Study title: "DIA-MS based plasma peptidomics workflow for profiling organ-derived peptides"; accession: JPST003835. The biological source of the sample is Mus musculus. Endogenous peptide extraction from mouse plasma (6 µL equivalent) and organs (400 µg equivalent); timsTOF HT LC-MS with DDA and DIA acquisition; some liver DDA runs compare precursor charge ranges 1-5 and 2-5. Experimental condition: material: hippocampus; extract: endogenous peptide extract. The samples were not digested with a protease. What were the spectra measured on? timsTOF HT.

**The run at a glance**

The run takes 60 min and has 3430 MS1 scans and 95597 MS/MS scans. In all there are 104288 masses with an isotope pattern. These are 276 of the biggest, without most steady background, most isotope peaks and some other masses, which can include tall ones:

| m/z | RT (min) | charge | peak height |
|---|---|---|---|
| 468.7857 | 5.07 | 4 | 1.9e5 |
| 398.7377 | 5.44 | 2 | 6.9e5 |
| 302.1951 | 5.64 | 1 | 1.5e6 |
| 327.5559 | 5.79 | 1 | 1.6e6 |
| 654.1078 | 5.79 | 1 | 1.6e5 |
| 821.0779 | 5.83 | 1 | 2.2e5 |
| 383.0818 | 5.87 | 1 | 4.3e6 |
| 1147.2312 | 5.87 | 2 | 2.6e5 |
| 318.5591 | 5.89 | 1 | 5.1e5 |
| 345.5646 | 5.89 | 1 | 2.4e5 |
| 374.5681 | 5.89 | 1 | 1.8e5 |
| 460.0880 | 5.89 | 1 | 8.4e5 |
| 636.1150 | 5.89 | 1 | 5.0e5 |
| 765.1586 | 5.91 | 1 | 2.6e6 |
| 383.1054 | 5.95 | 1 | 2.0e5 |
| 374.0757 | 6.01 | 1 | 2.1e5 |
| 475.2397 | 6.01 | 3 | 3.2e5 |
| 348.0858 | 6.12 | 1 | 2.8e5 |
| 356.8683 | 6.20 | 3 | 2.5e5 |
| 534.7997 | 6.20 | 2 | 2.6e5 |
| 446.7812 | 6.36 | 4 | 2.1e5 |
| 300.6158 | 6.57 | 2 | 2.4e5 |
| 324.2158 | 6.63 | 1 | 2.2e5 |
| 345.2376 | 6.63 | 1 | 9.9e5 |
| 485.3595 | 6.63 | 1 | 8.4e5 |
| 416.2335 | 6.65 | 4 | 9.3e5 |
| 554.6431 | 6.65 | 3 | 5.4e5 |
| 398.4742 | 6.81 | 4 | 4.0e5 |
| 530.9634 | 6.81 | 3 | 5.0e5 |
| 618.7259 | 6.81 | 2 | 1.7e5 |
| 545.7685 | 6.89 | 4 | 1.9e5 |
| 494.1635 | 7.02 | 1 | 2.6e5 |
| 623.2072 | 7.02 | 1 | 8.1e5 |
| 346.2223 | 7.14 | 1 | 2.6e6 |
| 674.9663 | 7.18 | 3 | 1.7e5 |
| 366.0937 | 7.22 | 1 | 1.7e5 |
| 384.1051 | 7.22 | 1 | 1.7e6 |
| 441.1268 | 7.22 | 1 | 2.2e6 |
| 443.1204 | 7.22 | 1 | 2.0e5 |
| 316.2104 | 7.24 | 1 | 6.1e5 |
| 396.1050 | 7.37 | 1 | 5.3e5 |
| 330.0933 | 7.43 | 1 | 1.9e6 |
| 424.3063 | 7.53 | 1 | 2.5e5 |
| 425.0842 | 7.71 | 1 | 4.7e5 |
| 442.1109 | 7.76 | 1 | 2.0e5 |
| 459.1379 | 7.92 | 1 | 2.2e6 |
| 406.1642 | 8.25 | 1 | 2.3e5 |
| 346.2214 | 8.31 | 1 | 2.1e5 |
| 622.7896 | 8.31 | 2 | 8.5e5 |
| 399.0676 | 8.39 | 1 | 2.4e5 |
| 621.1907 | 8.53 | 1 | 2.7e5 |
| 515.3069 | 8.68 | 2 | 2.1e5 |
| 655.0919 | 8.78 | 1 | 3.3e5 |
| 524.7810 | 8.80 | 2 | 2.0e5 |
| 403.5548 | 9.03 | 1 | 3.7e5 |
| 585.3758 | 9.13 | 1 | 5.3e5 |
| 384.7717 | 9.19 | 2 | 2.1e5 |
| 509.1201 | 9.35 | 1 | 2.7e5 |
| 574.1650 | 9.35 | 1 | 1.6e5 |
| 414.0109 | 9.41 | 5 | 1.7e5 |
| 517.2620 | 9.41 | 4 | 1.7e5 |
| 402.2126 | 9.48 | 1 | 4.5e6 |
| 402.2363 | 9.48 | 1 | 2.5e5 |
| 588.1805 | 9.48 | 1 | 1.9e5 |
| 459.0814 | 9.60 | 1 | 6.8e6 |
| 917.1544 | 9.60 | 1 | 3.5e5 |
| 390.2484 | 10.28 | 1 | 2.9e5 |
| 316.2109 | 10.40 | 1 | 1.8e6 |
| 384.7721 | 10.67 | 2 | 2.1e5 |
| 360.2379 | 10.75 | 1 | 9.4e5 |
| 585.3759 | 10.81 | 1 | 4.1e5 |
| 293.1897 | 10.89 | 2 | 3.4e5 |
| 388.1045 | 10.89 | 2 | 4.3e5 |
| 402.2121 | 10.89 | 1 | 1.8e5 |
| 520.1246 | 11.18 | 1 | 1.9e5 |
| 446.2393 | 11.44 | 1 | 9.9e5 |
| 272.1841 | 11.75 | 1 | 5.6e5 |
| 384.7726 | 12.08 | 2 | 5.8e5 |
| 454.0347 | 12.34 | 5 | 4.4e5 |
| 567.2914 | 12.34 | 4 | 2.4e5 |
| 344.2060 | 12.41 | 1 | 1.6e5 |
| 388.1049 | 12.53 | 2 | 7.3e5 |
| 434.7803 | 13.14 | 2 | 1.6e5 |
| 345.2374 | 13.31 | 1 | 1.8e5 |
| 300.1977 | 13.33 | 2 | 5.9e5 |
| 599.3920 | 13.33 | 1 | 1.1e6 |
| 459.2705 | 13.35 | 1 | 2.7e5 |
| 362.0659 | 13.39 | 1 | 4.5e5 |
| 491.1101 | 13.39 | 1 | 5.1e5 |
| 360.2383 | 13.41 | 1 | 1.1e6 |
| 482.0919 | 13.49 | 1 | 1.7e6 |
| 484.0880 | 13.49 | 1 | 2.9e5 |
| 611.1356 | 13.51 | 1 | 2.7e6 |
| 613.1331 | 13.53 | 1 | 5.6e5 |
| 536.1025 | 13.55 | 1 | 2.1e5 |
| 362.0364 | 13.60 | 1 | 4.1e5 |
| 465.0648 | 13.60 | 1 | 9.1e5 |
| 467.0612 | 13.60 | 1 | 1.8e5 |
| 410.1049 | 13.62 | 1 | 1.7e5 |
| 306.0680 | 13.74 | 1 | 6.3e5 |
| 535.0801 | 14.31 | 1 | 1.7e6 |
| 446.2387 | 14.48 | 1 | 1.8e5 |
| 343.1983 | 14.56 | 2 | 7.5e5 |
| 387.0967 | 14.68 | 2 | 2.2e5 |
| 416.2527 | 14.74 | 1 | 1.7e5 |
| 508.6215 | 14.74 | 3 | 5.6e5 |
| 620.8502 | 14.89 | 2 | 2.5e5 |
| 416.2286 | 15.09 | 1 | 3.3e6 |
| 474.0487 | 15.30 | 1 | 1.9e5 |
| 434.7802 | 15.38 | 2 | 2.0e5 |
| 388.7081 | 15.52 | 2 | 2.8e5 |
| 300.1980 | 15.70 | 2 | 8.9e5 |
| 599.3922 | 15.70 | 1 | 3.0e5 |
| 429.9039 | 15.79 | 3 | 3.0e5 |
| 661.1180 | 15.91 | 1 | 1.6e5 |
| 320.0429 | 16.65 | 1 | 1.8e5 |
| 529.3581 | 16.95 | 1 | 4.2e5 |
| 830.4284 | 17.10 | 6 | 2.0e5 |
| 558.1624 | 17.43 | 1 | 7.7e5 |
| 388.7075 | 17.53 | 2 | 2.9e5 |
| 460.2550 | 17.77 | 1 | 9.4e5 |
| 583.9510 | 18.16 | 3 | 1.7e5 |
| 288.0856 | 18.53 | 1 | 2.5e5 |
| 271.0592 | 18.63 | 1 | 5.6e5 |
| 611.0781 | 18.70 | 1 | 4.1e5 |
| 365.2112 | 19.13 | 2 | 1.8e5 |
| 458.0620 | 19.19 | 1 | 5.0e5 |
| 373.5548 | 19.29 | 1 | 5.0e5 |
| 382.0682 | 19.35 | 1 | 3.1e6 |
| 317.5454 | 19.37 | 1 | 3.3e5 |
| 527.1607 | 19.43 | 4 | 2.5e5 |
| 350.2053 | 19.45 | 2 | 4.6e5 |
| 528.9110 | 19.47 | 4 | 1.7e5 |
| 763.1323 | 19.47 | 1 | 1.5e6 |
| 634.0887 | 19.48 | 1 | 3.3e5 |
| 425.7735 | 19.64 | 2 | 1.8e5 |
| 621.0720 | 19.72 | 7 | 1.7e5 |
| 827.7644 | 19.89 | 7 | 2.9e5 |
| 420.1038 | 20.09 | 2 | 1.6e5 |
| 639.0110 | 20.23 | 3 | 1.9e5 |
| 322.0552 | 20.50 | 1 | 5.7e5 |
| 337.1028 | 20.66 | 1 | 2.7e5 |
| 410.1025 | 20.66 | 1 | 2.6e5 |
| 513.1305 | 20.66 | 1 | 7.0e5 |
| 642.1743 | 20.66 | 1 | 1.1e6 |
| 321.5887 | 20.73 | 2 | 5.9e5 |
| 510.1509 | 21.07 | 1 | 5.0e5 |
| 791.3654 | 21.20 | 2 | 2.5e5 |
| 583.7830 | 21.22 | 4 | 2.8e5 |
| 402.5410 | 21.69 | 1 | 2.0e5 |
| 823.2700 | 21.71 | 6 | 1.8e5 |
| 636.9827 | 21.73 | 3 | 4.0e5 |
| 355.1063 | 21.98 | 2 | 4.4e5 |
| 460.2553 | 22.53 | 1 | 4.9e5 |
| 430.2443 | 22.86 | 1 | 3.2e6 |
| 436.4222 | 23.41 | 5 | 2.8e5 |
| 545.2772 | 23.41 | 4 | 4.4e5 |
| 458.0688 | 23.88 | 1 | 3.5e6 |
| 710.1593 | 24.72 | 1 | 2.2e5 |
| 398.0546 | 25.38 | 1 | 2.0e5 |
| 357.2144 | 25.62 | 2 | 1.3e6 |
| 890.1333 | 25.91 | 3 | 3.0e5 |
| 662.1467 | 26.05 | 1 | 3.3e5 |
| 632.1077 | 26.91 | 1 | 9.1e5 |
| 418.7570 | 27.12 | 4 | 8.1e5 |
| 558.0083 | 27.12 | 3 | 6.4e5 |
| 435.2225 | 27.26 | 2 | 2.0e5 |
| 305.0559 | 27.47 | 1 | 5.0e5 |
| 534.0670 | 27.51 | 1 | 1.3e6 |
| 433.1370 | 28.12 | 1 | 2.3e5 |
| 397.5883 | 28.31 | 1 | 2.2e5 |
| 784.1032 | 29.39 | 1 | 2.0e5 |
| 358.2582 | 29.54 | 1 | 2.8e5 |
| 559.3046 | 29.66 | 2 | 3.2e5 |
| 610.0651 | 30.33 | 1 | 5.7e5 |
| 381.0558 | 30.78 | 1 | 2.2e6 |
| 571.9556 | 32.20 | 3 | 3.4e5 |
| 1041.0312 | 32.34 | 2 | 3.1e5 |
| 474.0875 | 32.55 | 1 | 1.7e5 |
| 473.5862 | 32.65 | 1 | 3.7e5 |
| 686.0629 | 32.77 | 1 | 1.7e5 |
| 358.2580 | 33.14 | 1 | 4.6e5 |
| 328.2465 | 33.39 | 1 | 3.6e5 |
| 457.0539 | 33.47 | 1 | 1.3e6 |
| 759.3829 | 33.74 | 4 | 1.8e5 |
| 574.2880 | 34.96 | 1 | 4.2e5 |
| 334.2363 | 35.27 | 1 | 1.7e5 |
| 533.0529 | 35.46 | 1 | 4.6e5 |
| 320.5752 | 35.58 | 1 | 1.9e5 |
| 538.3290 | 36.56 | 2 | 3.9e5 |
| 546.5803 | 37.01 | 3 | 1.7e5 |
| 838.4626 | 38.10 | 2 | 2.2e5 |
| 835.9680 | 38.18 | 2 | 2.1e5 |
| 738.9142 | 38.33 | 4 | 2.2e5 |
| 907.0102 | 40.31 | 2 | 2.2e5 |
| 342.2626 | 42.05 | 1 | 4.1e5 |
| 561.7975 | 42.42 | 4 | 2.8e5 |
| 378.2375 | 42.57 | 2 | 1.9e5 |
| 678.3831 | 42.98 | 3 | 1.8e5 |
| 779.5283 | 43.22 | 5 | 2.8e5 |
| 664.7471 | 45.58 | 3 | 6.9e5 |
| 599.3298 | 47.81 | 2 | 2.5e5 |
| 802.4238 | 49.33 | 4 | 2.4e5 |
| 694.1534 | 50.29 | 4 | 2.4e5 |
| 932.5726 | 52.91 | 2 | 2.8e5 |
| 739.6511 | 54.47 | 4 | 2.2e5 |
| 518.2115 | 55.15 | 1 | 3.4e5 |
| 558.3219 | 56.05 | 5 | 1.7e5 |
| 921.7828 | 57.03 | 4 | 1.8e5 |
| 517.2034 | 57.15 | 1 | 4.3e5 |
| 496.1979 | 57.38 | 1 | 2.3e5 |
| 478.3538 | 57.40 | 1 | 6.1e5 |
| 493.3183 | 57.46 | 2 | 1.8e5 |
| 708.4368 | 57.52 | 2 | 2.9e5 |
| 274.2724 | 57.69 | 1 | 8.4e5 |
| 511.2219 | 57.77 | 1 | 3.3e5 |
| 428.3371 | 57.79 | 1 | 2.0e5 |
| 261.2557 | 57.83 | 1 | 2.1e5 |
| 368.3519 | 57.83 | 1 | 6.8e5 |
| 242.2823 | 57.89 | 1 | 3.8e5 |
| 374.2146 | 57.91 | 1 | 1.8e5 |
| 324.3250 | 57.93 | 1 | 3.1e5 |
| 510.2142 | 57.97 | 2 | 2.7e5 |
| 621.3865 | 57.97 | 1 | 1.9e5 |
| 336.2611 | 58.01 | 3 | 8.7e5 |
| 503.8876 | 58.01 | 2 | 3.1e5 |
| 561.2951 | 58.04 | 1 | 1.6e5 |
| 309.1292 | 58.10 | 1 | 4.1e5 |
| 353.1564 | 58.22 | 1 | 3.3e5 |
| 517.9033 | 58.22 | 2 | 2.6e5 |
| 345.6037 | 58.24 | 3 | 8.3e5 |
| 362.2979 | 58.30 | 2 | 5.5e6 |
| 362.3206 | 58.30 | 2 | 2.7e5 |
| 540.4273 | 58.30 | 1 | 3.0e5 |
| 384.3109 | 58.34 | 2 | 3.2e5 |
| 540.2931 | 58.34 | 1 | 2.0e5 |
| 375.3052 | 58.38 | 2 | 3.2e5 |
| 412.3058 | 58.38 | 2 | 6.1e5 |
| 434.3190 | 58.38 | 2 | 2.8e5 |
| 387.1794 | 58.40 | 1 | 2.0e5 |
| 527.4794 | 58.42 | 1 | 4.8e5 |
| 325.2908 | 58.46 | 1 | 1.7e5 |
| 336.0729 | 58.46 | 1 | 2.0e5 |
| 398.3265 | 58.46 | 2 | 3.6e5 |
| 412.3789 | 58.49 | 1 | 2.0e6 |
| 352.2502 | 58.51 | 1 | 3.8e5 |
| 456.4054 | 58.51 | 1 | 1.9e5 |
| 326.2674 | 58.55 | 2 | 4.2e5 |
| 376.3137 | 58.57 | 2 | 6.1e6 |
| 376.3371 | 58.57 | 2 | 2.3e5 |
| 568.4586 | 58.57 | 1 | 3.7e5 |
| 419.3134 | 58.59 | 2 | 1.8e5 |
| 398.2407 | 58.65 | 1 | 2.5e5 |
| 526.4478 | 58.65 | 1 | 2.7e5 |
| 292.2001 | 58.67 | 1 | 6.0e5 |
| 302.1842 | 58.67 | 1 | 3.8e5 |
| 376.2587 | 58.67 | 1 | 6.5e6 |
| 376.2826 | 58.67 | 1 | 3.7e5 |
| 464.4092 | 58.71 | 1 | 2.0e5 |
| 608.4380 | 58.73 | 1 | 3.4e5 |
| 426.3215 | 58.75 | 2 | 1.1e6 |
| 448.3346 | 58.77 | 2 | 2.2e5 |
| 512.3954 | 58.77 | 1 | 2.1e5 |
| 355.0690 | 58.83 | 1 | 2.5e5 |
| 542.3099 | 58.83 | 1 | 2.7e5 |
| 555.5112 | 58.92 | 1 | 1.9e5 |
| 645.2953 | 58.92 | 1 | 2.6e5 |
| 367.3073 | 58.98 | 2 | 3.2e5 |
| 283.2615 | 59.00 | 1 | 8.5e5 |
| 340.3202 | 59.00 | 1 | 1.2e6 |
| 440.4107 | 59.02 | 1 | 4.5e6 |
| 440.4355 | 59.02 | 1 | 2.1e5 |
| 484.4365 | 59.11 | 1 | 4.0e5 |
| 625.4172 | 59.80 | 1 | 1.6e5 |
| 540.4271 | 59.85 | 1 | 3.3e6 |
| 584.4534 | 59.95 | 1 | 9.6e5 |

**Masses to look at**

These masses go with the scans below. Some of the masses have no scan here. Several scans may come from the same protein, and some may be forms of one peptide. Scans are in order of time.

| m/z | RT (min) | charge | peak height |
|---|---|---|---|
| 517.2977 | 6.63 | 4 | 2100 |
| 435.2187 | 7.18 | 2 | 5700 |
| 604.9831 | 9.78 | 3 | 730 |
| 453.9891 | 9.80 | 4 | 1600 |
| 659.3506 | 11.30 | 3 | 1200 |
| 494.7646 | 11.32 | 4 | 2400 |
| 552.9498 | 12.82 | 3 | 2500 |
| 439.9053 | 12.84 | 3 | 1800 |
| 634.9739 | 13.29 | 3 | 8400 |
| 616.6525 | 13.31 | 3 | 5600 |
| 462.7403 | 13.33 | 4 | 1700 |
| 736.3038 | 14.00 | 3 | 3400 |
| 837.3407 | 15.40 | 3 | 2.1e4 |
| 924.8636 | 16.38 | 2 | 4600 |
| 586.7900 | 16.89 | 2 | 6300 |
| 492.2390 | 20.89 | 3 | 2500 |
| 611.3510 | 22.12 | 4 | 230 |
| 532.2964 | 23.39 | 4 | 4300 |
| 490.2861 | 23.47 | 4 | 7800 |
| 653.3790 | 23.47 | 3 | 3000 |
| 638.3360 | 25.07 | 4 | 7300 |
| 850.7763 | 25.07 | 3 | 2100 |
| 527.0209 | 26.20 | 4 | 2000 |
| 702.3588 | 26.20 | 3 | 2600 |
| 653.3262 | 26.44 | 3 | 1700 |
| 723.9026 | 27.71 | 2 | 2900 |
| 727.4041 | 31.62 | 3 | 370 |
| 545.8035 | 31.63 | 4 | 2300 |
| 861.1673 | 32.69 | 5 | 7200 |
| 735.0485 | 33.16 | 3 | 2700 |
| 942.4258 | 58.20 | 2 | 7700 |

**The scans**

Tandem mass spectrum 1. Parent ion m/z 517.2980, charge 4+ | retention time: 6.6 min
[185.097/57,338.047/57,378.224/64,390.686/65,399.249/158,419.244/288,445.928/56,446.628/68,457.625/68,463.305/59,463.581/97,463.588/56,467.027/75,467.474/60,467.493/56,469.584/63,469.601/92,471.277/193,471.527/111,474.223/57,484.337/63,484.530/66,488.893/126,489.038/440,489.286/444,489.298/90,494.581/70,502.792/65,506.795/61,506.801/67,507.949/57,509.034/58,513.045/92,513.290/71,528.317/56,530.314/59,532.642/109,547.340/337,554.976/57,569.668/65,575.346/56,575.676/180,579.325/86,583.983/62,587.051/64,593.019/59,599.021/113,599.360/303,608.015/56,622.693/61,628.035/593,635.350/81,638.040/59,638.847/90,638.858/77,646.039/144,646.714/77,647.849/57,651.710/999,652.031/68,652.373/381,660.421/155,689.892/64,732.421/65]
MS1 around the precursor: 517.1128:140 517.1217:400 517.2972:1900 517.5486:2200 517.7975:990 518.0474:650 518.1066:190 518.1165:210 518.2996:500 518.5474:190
Peptide: (ac)-AASAKRKQEEKHLKMLR 0.98
Explained peaks: y16+++ (651.710), y15+++ (628.035), y16++++ iso1 (489.286), y16++++ (489.038), y4+ (547.340), y3+ (419.244), y15++++ (471.277), y6++ (399.249), y5+ (660.421), y14+++ (599.021), y15++++ iso1 (471.527), y12+++ (532.642), p-NH3++++ (513.045), b11++ (635.350), b7++ (378.224), b12+++ (469.584), int(AKRK) (484.337), y4-NH3+ (530.314), y10-NH3++ (647.849), y13+++ (575.346)

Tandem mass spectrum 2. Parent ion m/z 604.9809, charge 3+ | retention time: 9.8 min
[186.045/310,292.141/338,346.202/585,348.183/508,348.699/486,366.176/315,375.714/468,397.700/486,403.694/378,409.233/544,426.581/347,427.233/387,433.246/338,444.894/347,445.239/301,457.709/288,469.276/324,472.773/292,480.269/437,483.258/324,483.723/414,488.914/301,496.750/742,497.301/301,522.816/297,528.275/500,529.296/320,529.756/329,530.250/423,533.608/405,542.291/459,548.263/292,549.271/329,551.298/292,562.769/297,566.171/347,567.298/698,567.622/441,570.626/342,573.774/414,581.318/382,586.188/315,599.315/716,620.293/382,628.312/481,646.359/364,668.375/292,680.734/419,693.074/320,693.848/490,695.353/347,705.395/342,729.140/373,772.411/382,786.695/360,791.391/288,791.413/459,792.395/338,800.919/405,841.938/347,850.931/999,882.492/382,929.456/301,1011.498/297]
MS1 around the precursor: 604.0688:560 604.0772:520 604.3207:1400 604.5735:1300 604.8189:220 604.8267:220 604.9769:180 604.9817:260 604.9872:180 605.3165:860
Peptide: LTQSKFVGGAENTAHPR 0.90
Explained peaks: p-NH3+++ (599.315), y3+ (409.233), y6++ (348.183), b14-H2O++ (693.848), y12++ (628.312), y4+ (480.269), y15+++ (533.608), y5+ (581.318), y7-H2O++ (403.694), y6+ (695.353), b6+ (705.395), y15-NH3++ (791.391)

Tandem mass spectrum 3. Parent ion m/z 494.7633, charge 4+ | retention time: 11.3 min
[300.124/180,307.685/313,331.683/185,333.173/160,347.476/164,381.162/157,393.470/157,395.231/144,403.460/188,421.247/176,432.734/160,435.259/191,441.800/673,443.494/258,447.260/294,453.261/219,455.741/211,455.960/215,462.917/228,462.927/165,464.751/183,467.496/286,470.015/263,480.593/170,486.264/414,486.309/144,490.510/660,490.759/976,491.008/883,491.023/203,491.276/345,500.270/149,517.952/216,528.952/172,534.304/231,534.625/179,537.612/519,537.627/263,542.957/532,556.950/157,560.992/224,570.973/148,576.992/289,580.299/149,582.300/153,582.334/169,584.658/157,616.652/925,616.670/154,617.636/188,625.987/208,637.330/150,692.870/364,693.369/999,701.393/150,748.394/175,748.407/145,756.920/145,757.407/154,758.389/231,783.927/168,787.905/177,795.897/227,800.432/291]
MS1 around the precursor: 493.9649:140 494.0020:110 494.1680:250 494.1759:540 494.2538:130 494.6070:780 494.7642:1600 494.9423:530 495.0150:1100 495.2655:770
Peptide: KTRIDEANQRATKMLGSG 0.90
Explained peaks: y7+ (693.369), p-NH3++++ iso1 (490.759), y17+++ (616.652), p-NH3++++ iso2 (491.008), p-NH3++++ (490.510), b12++ (692.870), b5++ (307.685), y15++ (795.897), b8-H2O++ (455.741), b8++ (464.751), y4+ (333.173), b13-NH3++ (748.407), b13++ (756.920)

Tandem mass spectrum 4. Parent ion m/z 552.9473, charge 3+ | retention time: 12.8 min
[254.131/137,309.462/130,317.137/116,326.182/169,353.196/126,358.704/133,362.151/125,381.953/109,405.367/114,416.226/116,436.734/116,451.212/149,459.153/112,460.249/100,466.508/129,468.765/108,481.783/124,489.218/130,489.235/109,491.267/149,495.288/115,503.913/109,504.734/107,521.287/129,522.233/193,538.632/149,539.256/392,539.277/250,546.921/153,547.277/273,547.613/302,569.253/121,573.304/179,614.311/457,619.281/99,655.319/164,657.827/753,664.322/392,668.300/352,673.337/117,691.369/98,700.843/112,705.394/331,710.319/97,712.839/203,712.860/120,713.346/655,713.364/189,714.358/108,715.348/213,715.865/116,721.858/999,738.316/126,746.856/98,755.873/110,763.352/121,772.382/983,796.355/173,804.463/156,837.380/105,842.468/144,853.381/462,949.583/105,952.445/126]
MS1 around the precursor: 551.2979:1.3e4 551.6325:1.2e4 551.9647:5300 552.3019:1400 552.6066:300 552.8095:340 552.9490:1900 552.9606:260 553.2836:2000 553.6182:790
Peptide: LTQSKFVGGAENTAHP 0.99
Explained peaks: y14++ (721.858), y15++ (772.382), y13++ (657.827), y14-NH3++ (713.346), y9+ (853.381), y12++ (614.311), y5+ (539.256), y6+ (668.300), b6+ (705.394), p-NH3+++ iso1 (547.613), p-NH3+++ (547.277), y5-NH3+ (522.233), y14-H2O++ iso1 (713.364), y8+ (796.355), b7+ (804.463), b6++ (353.196), y10+ (952.445), y14-H2O++ (712.860)

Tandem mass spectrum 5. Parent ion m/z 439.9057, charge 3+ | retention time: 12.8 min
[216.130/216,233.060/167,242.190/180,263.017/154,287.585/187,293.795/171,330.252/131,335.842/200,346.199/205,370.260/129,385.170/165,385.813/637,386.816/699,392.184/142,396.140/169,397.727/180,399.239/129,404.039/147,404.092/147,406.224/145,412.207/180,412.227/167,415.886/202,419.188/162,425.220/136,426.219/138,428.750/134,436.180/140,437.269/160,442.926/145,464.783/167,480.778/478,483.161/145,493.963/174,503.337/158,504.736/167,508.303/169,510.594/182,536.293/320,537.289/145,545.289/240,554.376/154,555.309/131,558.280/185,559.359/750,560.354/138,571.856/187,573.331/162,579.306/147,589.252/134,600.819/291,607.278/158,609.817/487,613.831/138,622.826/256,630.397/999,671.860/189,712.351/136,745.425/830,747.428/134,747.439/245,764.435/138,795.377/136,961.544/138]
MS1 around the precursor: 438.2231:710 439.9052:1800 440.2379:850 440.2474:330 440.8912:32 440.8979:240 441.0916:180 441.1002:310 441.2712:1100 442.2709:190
Peptide: VEESKDAGIRTL 0.99
Explained peaks: y6+ (630.397), y7+ (745.425), y5+ (559.359), y11++ (609.817), y9++ (480.778), y10-H2O++ (536.293), y11-H2O++ (600.819), y10++ (545.289), y8++ (437.269), y8-NH3++ (428.750)

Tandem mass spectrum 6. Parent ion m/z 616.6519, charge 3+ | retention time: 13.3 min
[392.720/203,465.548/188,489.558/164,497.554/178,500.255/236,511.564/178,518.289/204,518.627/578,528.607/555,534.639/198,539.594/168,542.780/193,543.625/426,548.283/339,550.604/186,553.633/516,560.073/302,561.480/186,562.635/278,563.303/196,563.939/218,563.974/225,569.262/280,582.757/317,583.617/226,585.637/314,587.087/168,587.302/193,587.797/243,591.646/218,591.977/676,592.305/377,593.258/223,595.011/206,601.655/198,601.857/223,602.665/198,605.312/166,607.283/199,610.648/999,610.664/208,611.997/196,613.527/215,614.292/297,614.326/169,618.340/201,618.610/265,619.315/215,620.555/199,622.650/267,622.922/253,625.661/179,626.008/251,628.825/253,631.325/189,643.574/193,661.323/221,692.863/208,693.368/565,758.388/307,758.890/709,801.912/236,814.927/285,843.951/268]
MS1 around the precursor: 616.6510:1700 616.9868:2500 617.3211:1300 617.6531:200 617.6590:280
Against scan 3, the neutral mass is about 128.09 Da lighter. Recurring here: that scan's y7+. Moved by the same mass, divided by the ion's charge: scan 3's b12++ to 628.825 (b11++ here), b13++ to 692.863 (b12++ here).
Peptide: TRIDEANQRATKMLGSG 0.90
Explained peaks: p-H2O+++ (610.648), y7+ (693.368), y6+ (592.305), b13++ (758.388), b14++ (814.927), b11++ (628.825), b12++ (692.863), b9++ (542.780)

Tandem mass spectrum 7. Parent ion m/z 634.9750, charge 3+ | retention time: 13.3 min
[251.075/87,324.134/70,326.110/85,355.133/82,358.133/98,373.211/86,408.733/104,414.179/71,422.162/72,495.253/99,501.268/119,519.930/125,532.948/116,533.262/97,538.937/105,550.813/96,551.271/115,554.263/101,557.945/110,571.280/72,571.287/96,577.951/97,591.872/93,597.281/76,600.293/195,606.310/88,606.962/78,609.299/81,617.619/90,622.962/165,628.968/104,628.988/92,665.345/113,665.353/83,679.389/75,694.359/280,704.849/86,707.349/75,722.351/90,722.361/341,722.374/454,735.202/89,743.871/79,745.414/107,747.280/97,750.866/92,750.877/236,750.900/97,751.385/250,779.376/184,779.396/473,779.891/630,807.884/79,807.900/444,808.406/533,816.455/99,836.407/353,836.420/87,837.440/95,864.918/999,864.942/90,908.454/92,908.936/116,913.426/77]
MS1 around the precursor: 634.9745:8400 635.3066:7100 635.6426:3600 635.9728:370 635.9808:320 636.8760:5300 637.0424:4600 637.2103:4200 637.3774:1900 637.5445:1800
Peptide: SSGGGGGGGGGDRGAAGASRLLE 0.99
Explained peaks: y21++ (864.918), y18++ iso1 (779.891), y19++ iso1 (808.406), y18++ (779.396), y16++ (722.374), y19++ (807.900), y20++ (836.407), y17++ iso1 (751.385), y17++ (750.877), y14++ (665.345), y20+++ (557.945), y7+ (745.414), y8++ (408.733), p-H2O+++ (628.968), y8+ (816.455), y11++ (550.813), y22++ (908.454), y7++ (373.211)

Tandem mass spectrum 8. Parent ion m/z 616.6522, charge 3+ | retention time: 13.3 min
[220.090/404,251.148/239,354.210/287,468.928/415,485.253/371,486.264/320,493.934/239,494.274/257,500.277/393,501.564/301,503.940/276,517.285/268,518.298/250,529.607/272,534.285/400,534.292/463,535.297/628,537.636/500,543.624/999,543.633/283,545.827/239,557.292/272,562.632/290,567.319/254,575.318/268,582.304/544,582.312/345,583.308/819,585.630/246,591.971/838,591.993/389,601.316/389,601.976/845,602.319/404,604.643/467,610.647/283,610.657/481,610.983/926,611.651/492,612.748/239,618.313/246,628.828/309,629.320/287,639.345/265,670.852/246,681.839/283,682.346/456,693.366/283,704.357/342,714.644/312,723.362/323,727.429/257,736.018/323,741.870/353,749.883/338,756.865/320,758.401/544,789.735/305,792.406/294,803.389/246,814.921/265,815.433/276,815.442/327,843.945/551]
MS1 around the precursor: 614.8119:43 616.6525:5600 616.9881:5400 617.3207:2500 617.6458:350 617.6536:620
The same precursor as scan 6 and at about the same time. The peaks in common include that scan's b11++, b13++, b14++ and y7+.
Peptide: TRIDEANQRATKMLGSG 0.90
Explained peaks: p-NH3+++ (610.983), b13++ (758.401), y13++ iso1 (682.346), y3+ (220.090), b13-NH3++ (749.883), b4+ (486.264), b11++ (628.828), b3-NH3+ (354.210), p-H2O+++ (610.647), y13++ (681.839), y7+ (693.366), b14++ (814.921)

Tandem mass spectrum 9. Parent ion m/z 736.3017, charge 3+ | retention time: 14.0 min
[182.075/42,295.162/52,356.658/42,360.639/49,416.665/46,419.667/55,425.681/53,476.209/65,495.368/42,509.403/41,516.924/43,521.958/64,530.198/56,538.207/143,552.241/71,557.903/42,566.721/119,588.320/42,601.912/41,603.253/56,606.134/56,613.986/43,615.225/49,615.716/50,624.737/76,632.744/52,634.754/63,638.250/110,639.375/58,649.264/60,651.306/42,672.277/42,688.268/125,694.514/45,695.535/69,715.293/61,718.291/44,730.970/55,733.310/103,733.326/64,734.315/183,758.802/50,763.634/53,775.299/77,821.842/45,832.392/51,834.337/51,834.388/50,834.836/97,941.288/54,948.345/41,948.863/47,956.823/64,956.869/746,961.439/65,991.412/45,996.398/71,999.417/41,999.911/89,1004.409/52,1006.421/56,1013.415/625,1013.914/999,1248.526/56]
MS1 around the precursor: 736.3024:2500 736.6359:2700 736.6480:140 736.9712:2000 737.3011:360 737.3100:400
Peptide: MARDEDGGQDGDQVGHEDLY 0.99
Explained peaks: b19++ iso1 (1013.914), b18++ (956.869), b19++ (1013.415), b10++ (538.207), b13++ (688.268), b11++ (566.721), y6+ (733.310), b16++ (834.836), b7+ (775.299), y6-H2O+ (715.293), b5+ (603.253), b19-H2O++ (1004.409), y2+ (295.162), y7+ (832.392), b12-NH3++ (615.716), b12-H2O++ (615.225), b8++ (416.665), b6+ (718.291), b18-NH3++ (948.345)

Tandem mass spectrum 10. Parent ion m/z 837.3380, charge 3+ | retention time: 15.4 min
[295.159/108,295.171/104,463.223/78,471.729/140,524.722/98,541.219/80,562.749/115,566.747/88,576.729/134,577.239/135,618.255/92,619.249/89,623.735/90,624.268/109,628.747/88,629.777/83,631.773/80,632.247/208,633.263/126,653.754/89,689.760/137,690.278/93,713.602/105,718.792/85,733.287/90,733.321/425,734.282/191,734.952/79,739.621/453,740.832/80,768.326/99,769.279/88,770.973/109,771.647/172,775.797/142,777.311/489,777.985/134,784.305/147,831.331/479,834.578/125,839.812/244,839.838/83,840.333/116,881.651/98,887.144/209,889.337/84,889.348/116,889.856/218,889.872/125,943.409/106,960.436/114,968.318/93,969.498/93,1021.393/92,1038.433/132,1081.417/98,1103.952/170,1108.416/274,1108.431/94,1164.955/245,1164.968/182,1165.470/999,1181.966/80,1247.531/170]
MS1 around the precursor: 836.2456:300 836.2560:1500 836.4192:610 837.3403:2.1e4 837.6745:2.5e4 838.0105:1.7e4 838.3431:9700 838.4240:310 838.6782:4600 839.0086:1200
Relative to scan 9, this peptide measures about 303.11 Da heavier. The peaks in common include that scan's y2+ and y6+. Moved by the same mass, divided by the ion's charge: that scan's b6+ to 1021.393 (b9+ here), b10++ to 689.760 (b13++ here), b13++ to 839.812 (b16++ here), b18++ to 1108.431 (b21++ here), b19++ to 1164.968 (b22++ here).
Peptide: SSEMARDEDGGQDGDQVGHEDLY 0.99
Explained peaks: b7+ (777.311), p-H2O+++ (831.331), y6+ (733.321), b16++ (839.812), b17++ iso1 (889.856), b12++ (632.247), b22++ (1164.968), y20++ (1103.952), y11+ (1247.531), b15++ (775.797), b13++ (689.760), y19++ (1038.433), b17++ (889.348), y8+ (960.436), y11++ (624.268), y8-NH3+ (943.409), y2+ (295.171), b21++ (1108.431), b9+ (1021.393), b12-NH3++ (623.735), y10++ (566.747), b8-NH3+ (889.337)

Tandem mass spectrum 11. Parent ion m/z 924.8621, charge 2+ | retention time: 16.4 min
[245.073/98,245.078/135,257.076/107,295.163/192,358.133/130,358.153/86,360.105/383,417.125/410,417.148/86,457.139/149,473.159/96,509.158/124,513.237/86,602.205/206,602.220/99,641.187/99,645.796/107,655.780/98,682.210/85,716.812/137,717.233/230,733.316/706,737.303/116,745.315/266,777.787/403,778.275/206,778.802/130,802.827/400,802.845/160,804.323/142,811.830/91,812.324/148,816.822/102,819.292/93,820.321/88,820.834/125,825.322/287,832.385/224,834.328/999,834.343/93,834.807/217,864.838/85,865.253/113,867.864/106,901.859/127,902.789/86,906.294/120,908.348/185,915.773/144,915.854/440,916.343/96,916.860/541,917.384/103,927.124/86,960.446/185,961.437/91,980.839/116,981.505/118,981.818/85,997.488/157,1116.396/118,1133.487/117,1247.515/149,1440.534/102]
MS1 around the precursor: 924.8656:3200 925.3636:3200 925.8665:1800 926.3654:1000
Compared with scan 9, this peptide measures about 358.17 Da lighter. Shared peaks include scan 9's y2+, y6+ and y7+. Moved by the same mass, divided by the ion's charge: that scan's b5+ to 245.078 (b2+ here), b7+ to 417.125 (b4+ here), b18++ to 777.787 (b15++ here), b19++ to 834.328 (b16++ here).
Peptide: DEDGGQDGDQVGHEDLY 0.99
Explained peaks: b16++ (834.328), y6+ (733.316), p-H2O++ (915.854), b4+ (417.125), b15++ (777.787), y15++ (802.827), b3+ (360.105), b16-H2O++ (825.322), y14++ (745.315), b7+ (717.233), y7+ (832.385), b6+ (602.205), y2+ (295.163), y8+ (960.446), y11+ (1247.515), y13++ (716.812), b2+ (245.078), b11+ (1116.396), p-NH3++ (916.343)

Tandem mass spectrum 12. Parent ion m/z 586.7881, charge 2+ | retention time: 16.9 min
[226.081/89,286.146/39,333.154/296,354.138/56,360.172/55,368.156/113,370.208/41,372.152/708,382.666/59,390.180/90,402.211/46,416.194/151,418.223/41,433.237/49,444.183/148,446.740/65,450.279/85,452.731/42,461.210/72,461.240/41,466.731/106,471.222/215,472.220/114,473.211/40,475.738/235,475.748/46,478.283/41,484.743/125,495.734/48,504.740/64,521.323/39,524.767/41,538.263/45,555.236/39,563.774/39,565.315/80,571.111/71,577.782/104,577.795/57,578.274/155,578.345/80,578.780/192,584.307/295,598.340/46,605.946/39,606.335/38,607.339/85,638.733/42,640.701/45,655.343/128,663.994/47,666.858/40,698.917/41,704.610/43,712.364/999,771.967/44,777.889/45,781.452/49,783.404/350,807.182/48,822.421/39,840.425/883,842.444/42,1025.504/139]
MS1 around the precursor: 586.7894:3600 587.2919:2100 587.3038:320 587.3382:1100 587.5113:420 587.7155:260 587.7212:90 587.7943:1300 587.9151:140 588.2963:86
Peptide: FGQGAGALVHSE 0.99
Explained peaks: y7+ (712.364), y9+ (840.425), y3+ (372.152), y8+ (783.404), b3+ (333.154), y5+ (584.307), y10-H2O++ (475.738), y4+ (471.222), p-NH3++ iso1 (578.780), p-NH3++ (578.274), b5-NH3+ (444.183), b11+ (1025.504), y6+ (655.343), y10++ (484.743), p-H2O++ (577.782), b4+ (390.180), b5+ (461.210), b11-NH3++ (504.740), y3-H2O+ (354.138), b10-NH3++ (461.240), y9-H2O+ (822.421)

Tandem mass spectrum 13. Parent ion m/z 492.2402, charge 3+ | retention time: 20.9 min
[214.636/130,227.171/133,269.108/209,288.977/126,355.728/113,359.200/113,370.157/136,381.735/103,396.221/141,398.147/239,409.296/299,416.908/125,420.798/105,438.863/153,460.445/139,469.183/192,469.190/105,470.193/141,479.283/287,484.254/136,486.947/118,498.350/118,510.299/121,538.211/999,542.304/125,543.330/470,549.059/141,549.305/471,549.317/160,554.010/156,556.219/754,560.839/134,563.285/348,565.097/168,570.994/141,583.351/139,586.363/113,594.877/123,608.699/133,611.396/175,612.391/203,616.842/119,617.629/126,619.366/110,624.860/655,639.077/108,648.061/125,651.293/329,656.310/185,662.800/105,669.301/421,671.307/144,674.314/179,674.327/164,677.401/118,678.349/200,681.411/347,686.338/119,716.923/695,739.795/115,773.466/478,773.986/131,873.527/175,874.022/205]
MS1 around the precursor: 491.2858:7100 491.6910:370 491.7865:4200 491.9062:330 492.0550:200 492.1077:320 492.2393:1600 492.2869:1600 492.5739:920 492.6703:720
Peptide: HMEASLQEFKASP 0.99
Explained peaks: b5-H2O+ (538.211), b5+ (556.219), y5+ (549.305), b6+ (669.301), b6-H2O+ (651.293), b3+ (398.147), b2+ (269.108), y6+ (678.349), b4+ (469.183), b12-H2O++ (671.307), a3+ (370.157)

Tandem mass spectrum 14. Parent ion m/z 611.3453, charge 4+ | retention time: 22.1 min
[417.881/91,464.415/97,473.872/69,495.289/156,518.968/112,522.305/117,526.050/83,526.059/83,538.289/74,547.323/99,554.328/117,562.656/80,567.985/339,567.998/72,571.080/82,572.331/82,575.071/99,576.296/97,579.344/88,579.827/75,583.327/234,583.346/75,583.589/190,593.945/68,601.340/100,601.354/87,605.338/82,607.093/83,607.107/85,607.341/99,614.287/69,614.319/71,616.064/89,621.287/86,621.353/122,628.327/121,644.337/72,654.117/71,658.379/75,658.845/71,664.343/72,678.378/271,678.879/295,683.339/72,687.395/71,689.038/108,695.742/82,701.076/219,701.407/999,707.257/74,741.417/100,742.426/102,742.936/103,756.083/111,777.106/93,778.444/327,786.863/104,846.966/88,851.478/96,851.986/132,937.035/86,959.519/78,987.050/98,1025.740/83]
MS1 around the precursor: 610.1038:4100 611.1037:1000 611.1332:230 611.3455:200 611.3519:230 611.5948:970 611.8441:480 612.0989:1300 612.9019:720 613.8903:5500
Peptide: (ac)-ADIKTGIFAKNVQKRLNRAQE 0.90
Explained peaks: y14+++ (567.985), y11++ iso1 (678.879), y11++ (678.378), y18+++ (701.076), y12+++ (495.289), y14++ iso1 (851.986), y10++ (621.353), b6+ (628.327), y19++++ (554.328), y13+++ (518.968), y12++ (742.426), b11++ (601.340), b7+ (741.417), p-NH3++++ iso1 (607.341), y17++ (987.050), y14++ (851.478), y20+++ (777.106), p-NH3++++ (607.093), b9+ (959.519), y17+++ (658.379)

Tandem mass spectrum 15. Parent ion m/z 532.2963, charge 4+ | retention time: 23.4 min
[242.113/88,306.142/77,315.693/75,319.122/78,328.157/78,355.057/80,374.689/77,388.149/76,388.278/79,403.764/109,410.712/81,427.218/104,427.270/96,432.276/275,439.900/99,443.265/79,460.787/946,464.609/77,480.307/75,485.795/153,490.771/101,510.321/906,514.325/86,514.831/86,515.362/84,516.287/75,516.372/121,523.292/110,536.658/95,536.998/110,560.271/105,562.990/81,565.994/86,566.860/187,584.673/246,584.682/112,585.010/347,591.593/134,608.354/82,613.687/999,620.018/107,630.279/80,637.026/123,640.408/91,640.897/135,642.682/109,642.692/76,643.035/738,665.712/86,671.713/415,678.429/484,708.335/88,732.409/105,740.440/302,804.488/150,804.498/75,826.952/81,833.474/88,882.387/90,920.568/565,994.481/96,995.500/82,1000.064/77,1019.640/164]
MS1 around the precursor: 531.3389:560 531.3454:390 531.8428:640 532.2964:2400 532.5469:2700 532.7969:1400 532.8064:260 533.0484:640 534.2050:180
Peptide: (ac)-ASSSGSKAEFIVGGKYKLVR 0.99
Explained peaks: y17+++ (613.687), y8++ (460.787), y9++ (510.321), y8+ (920.568), y5+ (678.429), y19+++ (671.713), y16+++ iso1 (585.010), y13++ (740.440), y7++ (432.276), y16+++ (584.673), y10++ (566.860), y9+ (1019.640), y14++ (804.488), y6++ (403.764), y11+++ (427.270), y14+++ (536.658), y11++ (640.408), y4+ (515.362), b7-NH3+ (630.279), int(SSSG) (319.122), y18+++ (642.692)

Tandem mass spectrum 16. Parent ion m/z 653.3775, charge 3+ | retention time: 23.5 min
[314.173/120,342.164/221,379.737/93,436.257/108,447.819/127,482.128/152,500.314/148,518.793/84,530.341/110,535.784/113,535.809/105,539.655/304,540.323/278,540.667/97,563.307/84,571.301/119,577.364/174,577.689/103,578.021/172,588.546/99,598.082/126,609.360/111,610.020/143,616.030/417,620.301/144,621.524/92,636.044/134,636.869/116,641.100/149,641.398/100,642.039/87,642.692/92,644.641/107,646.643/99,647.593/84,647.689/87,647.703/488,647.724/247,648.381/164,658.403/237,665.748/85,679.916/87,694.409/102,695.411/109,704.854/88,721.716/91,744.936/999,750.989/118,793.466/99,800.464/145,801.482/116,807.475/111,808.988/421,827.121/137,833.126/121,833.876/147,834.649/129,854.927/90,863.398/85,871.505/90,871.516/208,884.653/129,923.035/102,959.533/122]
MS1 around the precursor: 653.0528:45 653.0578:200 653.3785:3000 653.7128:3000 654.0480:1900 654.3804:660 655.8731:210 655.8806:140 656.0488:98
Against scan 14, the neutral mass is about 484.24 Da lighter. Recurring here: that scan's b9+. Moved by the same mass, divided by the ion's charge: scan 14's y11++ to 436.257 (y7++ here), y12++ to 500.314 (y8++ here), y14++ to 609.360 (y10++ here), y17++ to 744.936 (y13++ here), y18+++ to 539.655 (y14+++ here).
Peptide: (ac)-ADIKTGIFAKNVQKRLN 0.99
Explained peaks: y13++ (744.936), p-NH3+++ (647.703), y14++ (808.988), y14+++ (539.655), y5+ (658.403), b3+ (342.164), y7+ (871.516), y8++ (500.314), y14-NH3++ (800.464), b9+ (959.533), a3+ (314.173), b5+ (571.301), y10++ (609.360), y4+ (530.341), y7++ (436.257), y12++ (694.409), y16++ (923.035)

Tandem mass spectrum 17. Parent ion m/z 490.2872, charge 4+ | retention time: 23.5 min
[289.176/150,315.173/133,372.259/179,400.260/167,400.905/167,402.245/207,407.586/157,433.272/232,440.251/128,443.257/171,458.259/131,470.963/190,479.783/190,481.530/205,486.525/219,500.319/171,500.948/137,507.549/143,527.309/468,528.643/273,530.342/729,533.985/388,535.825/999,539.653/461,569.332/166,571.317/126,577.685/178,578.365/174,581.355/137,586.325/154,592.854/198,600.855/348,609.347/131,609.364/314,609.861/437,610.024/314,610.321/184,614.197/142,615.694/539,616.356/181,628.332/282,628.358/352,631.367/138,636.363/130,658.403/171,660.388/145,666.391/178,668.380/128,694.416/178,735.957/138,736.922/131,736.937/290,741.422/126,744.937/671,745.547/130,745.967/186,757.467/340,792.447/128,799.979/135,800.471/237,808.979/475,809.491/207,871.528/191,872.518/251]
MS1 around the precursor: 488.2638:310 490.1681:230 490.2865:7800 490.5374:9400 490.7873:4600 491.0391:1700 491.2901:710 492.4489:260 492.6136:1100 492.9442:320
Same neutral mass as scan 16, at another charge and at about the same time. Recurring here: scan 16's y4+, y5+, y7+, y10++, y12++, y13++, y14++ and y14+++.
Peptide: (ac)-ADIKTGIFAKNVQKRLN 0.99
Explained peaks: y9++ (535.825), y4+ (530.342), y13++ (744.937), y16+++ (615.694), y14++ (808.979), y9-NH3++ (527.309), y14+++ (539.653), y10++ iso1 (609.861), y10-NH3++ (600.855), y6+ (757.467), y10++ (609.364), b6+ (628.332), y14-NH3++ (800.471), y3+ (402.245), y7+ (871.528), b6-H2O+ (610.321), y12++ (694.416), y5+ (658.403), int(IKTG) (400.260), y14-H2O++ (799.979), int(DIKT) (458.259), b5+ (571.317), b7+ (741.422)

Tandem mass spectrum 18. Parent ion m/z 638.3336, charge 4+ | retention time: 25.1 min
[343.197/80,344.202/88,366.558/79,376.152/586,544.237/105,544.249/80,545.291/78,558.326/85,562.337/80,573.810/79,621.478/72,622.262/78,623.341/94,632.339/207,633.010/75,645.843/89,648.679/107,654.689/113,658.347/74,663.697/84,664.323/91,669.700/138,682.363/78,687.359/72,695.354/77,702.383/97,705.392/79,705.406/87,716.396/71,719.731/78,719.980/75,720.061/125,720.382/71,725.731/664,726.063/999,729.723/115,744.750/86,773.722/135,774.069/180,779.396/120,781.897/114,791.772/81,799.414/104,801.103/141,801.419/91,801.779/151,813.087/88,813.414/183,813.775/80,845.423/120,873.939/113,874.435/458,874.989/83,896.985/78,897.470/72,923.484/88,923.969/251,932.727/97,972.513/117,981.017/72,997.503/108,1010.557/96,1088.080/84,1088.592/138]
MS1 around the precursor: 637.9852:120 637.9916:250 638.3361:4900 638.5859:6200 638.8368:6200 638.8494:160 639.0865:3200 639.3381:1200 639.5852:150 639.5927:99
Peptide: LTQSKFVGGAENTAHPRVIPAPEM 0.90
Explained peaks: b21+++ iso1 (726.063), b21+++ (725.731), y3+ (376.152), b23+++ (801.103), b19+++ (669.700), y16++ (845.423), y22+++ (779.396), b10-NH3+ (972.513), y17++ (873.939), y23+++ (813.087), y18++ (923.484), b5+ (558.326), b21++ (1088.080), y5+ (544.249), b3+ (343.197), y10++ (573.810), b6+ (705.392), b13-H2O++ (658.347)

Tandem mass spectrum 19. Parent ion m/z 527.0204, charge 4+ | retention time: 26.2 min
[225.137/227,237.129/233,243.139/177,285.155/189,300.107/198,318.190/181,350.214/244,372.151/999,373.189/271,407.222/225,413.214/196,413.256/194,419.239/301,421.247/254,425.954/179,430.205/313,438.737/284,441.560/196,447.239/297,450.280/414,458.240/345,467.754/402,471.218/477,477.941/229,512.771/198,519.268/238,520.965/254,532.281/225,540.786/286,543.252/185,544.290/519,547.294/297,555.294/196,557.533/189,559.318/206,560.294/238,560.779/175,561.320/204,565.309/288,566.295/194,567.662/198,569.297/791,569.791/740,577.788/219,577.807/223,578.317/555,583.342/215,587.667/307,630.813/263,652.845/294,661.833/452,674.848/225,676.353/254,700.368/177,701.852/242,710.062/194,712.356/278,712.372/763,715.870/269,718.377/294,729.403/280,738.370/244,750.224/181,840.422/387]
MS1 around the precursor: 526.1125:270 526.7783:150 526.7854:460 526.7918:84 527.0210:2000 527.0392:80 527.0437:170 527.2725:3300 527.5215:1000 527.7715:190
Relative to scan 12, this peptide measures about 932.49 Da heavier. Recurring here: that scan's y3+, y4+, y7+ and y9+.
Peptide: KNFGPKGFGFGQGAGALVHSE 0.99
Explained peaks: y3+ (372.151), b11++ (569.297), b7-NH3+ (712.372), b5+ (544.290), y4+ (471.218), b13++ (661.833), y9+ (840.422), b9-H2O++ (458.240), b4-NH3+ (430.205), a4+ (419.239), b4+ (447.239), b10++ (540.786), b8++ (438.737), b7+ (729.403), y7+ (712.356), b3-NH3+ (373.189), b11-H2O++ (560.294), b2-H2O+ (225.137), b10-NH3++ (532.281), y12-H2O++ (577.788), b13+++ (441.560), y5-H2O+ (566.295), b11-NH3++ (560.779)

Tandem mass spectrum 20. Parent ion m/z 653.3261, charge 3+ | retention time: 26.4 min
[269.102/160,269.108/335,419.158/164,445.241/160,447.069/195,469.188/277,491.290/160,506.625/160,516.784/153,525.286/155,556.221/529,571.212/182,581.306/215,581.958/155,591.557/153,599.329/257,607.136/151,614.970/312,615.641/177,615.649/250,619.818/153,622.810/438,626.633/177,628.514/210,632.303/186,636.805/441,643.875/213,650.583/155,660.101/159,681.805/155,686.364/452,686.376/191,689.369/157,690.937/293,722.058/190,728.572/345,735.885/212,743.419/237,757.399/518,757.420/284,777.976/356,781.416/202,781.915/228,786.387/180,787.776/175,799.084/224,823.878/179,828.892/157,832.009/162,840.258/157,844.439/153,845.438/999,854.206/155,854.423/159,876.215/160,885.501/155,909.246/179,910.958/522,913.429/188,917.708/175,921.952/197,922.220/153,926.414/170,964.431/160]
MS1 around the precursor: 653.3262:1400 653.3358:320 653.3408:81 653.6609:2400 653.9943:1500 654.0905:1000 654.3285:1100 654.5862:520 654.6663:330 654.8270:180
Against scan 13, this peptide measures about 483.26 Da heavier. The peaks in common include that scan's b2+, b4+ and b5+.
Peptide: HMEASLQEFKASPRMVP 0.99
Explained peaks: y15++ (845.438), b5+ (556.221), y16++ (910.958), y7+ (757.399), y6+ (686.364), b11++ (636.805), b2+ (269.108), b4+ (469.188), y5+ (599.329), y10++ (581.306), b16++ (921.952), b16-NH3++ (913.429), b8+ (926.414), int(MEAS) (419.158), y8+ (885.501), y9++ (516.784)

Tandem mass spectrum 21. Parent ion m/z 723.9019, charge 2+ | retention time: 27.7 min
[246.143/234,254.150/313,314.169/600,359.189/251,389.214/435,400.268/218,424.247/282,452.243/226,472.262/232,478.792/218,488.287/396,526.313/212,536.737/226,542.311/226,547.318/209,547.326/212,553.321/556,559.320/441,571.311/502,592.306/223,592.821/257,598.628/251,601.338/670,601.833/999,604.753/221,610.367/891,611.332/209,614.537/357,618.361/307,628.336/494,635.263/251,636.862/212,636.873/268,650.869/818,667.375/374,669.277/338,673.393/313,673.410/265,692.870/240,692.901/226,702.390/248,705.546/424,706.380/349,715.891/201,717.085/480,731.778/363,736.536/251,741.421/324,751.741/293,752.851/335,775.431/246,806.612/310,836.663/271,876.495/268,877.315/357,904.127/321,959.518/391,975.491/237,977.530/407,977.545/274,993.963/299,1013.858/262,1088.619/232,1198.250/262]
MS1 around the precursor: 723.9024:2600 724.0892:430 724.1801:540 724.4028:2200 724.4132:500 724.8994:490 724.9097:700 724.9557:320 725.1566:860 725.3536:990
Against scan 16, the neutral mass is about 511.32 Da lighter. The peaks in common include that scan's b5+ and b9+. Moved by the same mass, divided by the ion's charge: scan 16's y14++ to 553.321 (y10++ here), y16++ to 667.375 (y12++ here).
Peptide: (ac)-ADIKTGIFAKNVQ 0.99
Explained peaks: b12++ (650.869), b11++ (601.338), a3+ (314.169), y10++ (553.321), b5+ (571.311), b6+ (628.336), y5+ (559.320), y4+ (488.287), b9+ (959.518), y12++ (667.375), y6+ (706.380), b7+ (741.421), y9+ (977.545), y8+ (876.495), b11-NH3++ (592.821), y2+ (246.143), y10-NH3+ (1088.619), b4-H2O+ (452.243)

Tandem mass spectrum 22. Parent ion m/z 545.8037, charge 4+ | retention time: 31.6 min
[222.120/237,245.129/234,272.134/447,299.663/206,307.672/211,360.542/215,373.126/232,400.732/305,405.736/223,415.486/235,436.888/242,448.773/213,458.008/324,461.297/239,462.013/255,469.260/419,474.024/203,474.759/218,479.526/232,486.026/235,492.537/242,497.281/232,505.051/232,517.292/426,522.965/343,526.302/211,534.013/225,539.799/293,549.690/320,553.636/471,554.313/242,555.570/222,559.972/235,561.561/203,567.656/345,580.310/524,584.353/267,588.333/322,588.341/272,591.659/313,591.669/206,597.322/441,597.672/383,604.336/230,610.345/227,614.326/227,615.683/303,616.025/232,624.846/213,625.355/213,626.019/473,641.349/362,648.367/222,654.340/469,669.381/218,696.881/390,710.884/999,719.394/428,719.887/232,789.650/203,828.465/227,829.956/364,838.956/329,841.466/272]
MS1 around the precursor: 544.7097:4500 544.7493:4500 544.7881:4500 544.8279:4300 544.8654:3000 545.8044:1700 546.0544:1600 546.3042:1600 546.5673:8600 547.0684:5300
Peptide: RDVKDTILHDNLKQLMLQ 0.99
Explained peaks: b12++ (710.884), b11++ (654.340), b2+ (272.134), b10++ (597.322), b14-H2O++ (829.956), y13+++ (522.965), b14++ (838.956), b9++ (539.799), y14++ (841.466), b5+ (614.326), b7+ (828.465), b5++ (307.672)

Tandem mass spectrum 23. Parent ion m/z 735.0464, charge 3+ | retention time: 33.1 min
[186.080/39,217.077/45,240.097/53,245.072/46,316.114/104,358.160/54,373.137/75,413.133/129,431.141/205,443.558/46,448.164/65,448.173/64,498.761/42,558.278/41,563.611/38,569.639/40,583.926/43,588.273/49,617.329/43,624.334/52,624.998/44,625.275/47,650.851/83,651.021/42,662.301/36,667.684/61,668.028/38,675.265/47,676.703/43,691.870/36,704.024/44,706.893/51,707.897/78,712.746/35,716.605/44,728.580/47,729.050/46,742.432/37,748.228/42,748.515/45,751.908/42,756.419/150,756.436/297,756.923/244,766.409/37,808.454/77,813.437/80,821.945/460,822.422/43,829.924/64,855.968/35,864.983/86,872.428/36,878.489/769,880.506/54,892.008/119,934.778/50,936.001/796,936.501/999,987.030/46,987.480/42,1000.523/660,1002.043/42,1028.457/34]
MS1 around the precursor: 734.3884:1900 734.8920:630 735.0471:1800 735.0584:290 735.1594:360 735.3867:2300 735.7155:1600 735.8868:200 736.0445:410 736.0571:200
Peptide: LVEESKDAGIRTLVMLDEQG 0.90
Explained peaks: b17++ iso1 (936.501), b17++ (936.001), b16++ (878.489), b18++ (1000.523), b15++ (821.945), b14++ iso1 (756.923), y4-NH3+ (431.141), b14++ (756.419), y3-NH3+ (316.114), b15-NH3++ (813.437), int(DEQ) (373.137), y4+ (448.164), int(VEE) (358.160), b13++ (706.893), y6-NH3+ (675.265), p-H2O+++ (729.050), y9-H2O+ (987.480), b5+ (558.278), b8+ (872.428)

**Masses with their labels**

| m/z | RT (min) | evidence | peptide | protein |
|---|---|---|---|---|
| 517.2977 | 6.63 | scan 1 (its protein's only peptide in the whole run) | (ac)-AASAKRKQEEKHLKMLR | Agfg1 (rests on one peptide) |
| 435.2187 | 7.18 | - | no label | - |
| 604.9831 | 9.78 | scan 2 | LTQSKFVGGAENTAHPR | Igfbp5 |
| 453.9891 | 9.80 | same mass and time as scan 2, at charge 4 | LTQSKFVGGAENTAHPR | Igfbp5 |
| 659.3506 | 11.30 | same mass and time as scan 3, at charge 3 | KTRIDEANQRATKMLGSG | Snap25 |
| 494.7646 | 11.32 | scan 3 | KTRIDEANQRATKMLGSG | Snap25 |
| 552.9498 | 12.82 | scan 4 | LTQSKFVGGAENTAHP | Igfbp5 |
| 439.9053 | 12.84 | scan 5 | VEESKDAGIRTL | Snap25 |
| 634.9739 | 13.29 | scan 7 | SSGGGGGGGGGDRGAAGASRLLE | Gldc |
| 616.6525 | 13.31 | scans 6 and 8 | TRIDEANQRATKMLGSG | Snap25 |
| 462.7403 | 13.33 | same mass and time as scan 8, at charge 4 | TRIDEANQRATKMLGSG | Snap25 |
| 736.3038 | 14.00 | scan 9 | MARDEDGGQDGDQVGHEDLY | Pdyn |
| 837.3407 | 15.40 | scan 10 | SSEMARDEDGGQDGDQVGHEDLY | Pdyn |
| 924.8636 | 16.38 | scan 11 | DEDGGQDGDQVGHEDLY | Pdyn |
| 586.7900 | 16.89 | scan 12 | FGQGAGALVHSE | Csrp1 |
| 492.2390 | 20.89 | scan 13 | HMEASLQEFKASP | Igfbp5 |
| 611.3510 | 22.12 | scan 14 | (ac)-ADIKTGIFAKNVQKRLNRAQE | Amph |
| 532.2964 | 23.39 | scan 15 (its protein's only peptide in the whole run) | (ac)-ASSSGSKAEFIVGGKYKLVR | Csnk1a1 (rests on one peptide) |
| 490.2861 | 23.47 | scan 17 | (ac)-ADIKTGIFAKNVQKRLN | Amph |
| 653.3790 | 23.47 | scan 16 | (ac)-ADIKTGIFAKNVQKRLN | Amph |
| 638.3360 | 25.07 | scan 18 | LTQSKFVGGAENTAHPRVIPAPEM | Igfbp5 |
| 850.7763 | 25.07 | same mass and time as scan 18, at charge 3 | LTQSKFVGGAENTAHPRVIPAPEM | Igfbp5 |
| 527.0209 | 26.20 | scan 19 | KNFGPKGFGFGQGAGALVHSE | Csrp1 |
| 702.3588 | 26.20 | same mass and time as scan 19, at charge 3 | KNFGPKGFGFGQGAGALVHSE | Csrp1 |
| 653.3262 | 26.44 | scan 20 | HMEASLQEFKASPRMVP | Igfbp5 |
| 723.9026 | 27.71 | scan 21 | (ac)-ADIKTGIFAKNVQ | Amph |
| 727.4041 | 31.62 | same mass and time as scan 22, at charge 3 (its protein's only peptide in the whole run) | RDVKDTILHDNLKQLMLQ | Gna13 (rests on one peptide) |
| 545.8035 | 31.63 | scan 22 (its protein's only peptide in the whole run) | RDVKDTILHDNLKQLMLQ | Gna13 (rests on one peptide) |
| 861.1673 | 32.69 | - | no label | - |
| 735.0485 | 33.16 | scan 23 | LVEESKDAGIRTLVMLDEQG | Snap25 |
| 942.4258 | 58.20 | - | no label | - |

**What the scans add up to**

- Scans 2, 4, 13, 18 and 20: 5 peptides of Insulin-like growth factor-binding protein 5 (Igfbp5, Q07079). These scans cover residues 159-182 and 194-210 of its 271 residues.
- Scans 3, 5, 6, 8 and 23: 4 peptides of Synaptosomal-associated protein 25 (Snap25, P60879). These scans cover residues 35-54 and 189-206 of its 206 residues.
- Scans 9, 10 and 11: 3 peptides of Proenkephalin-B (Pdyn, O35417). These scans cover residues 177-199 of its 248 residues.
- Scans 12 and 19: 2 peptides of Cysteine and glycine-rich protein 1 (Csrp1, P97315). These scans cover residues 173-193 of its 193 residues.
- Scans 14, 16, 17 and 21: 3 peptides of Amphiphysin (Amph, Q7TQF7). These scans cover residues 2-22 of its 686 residues.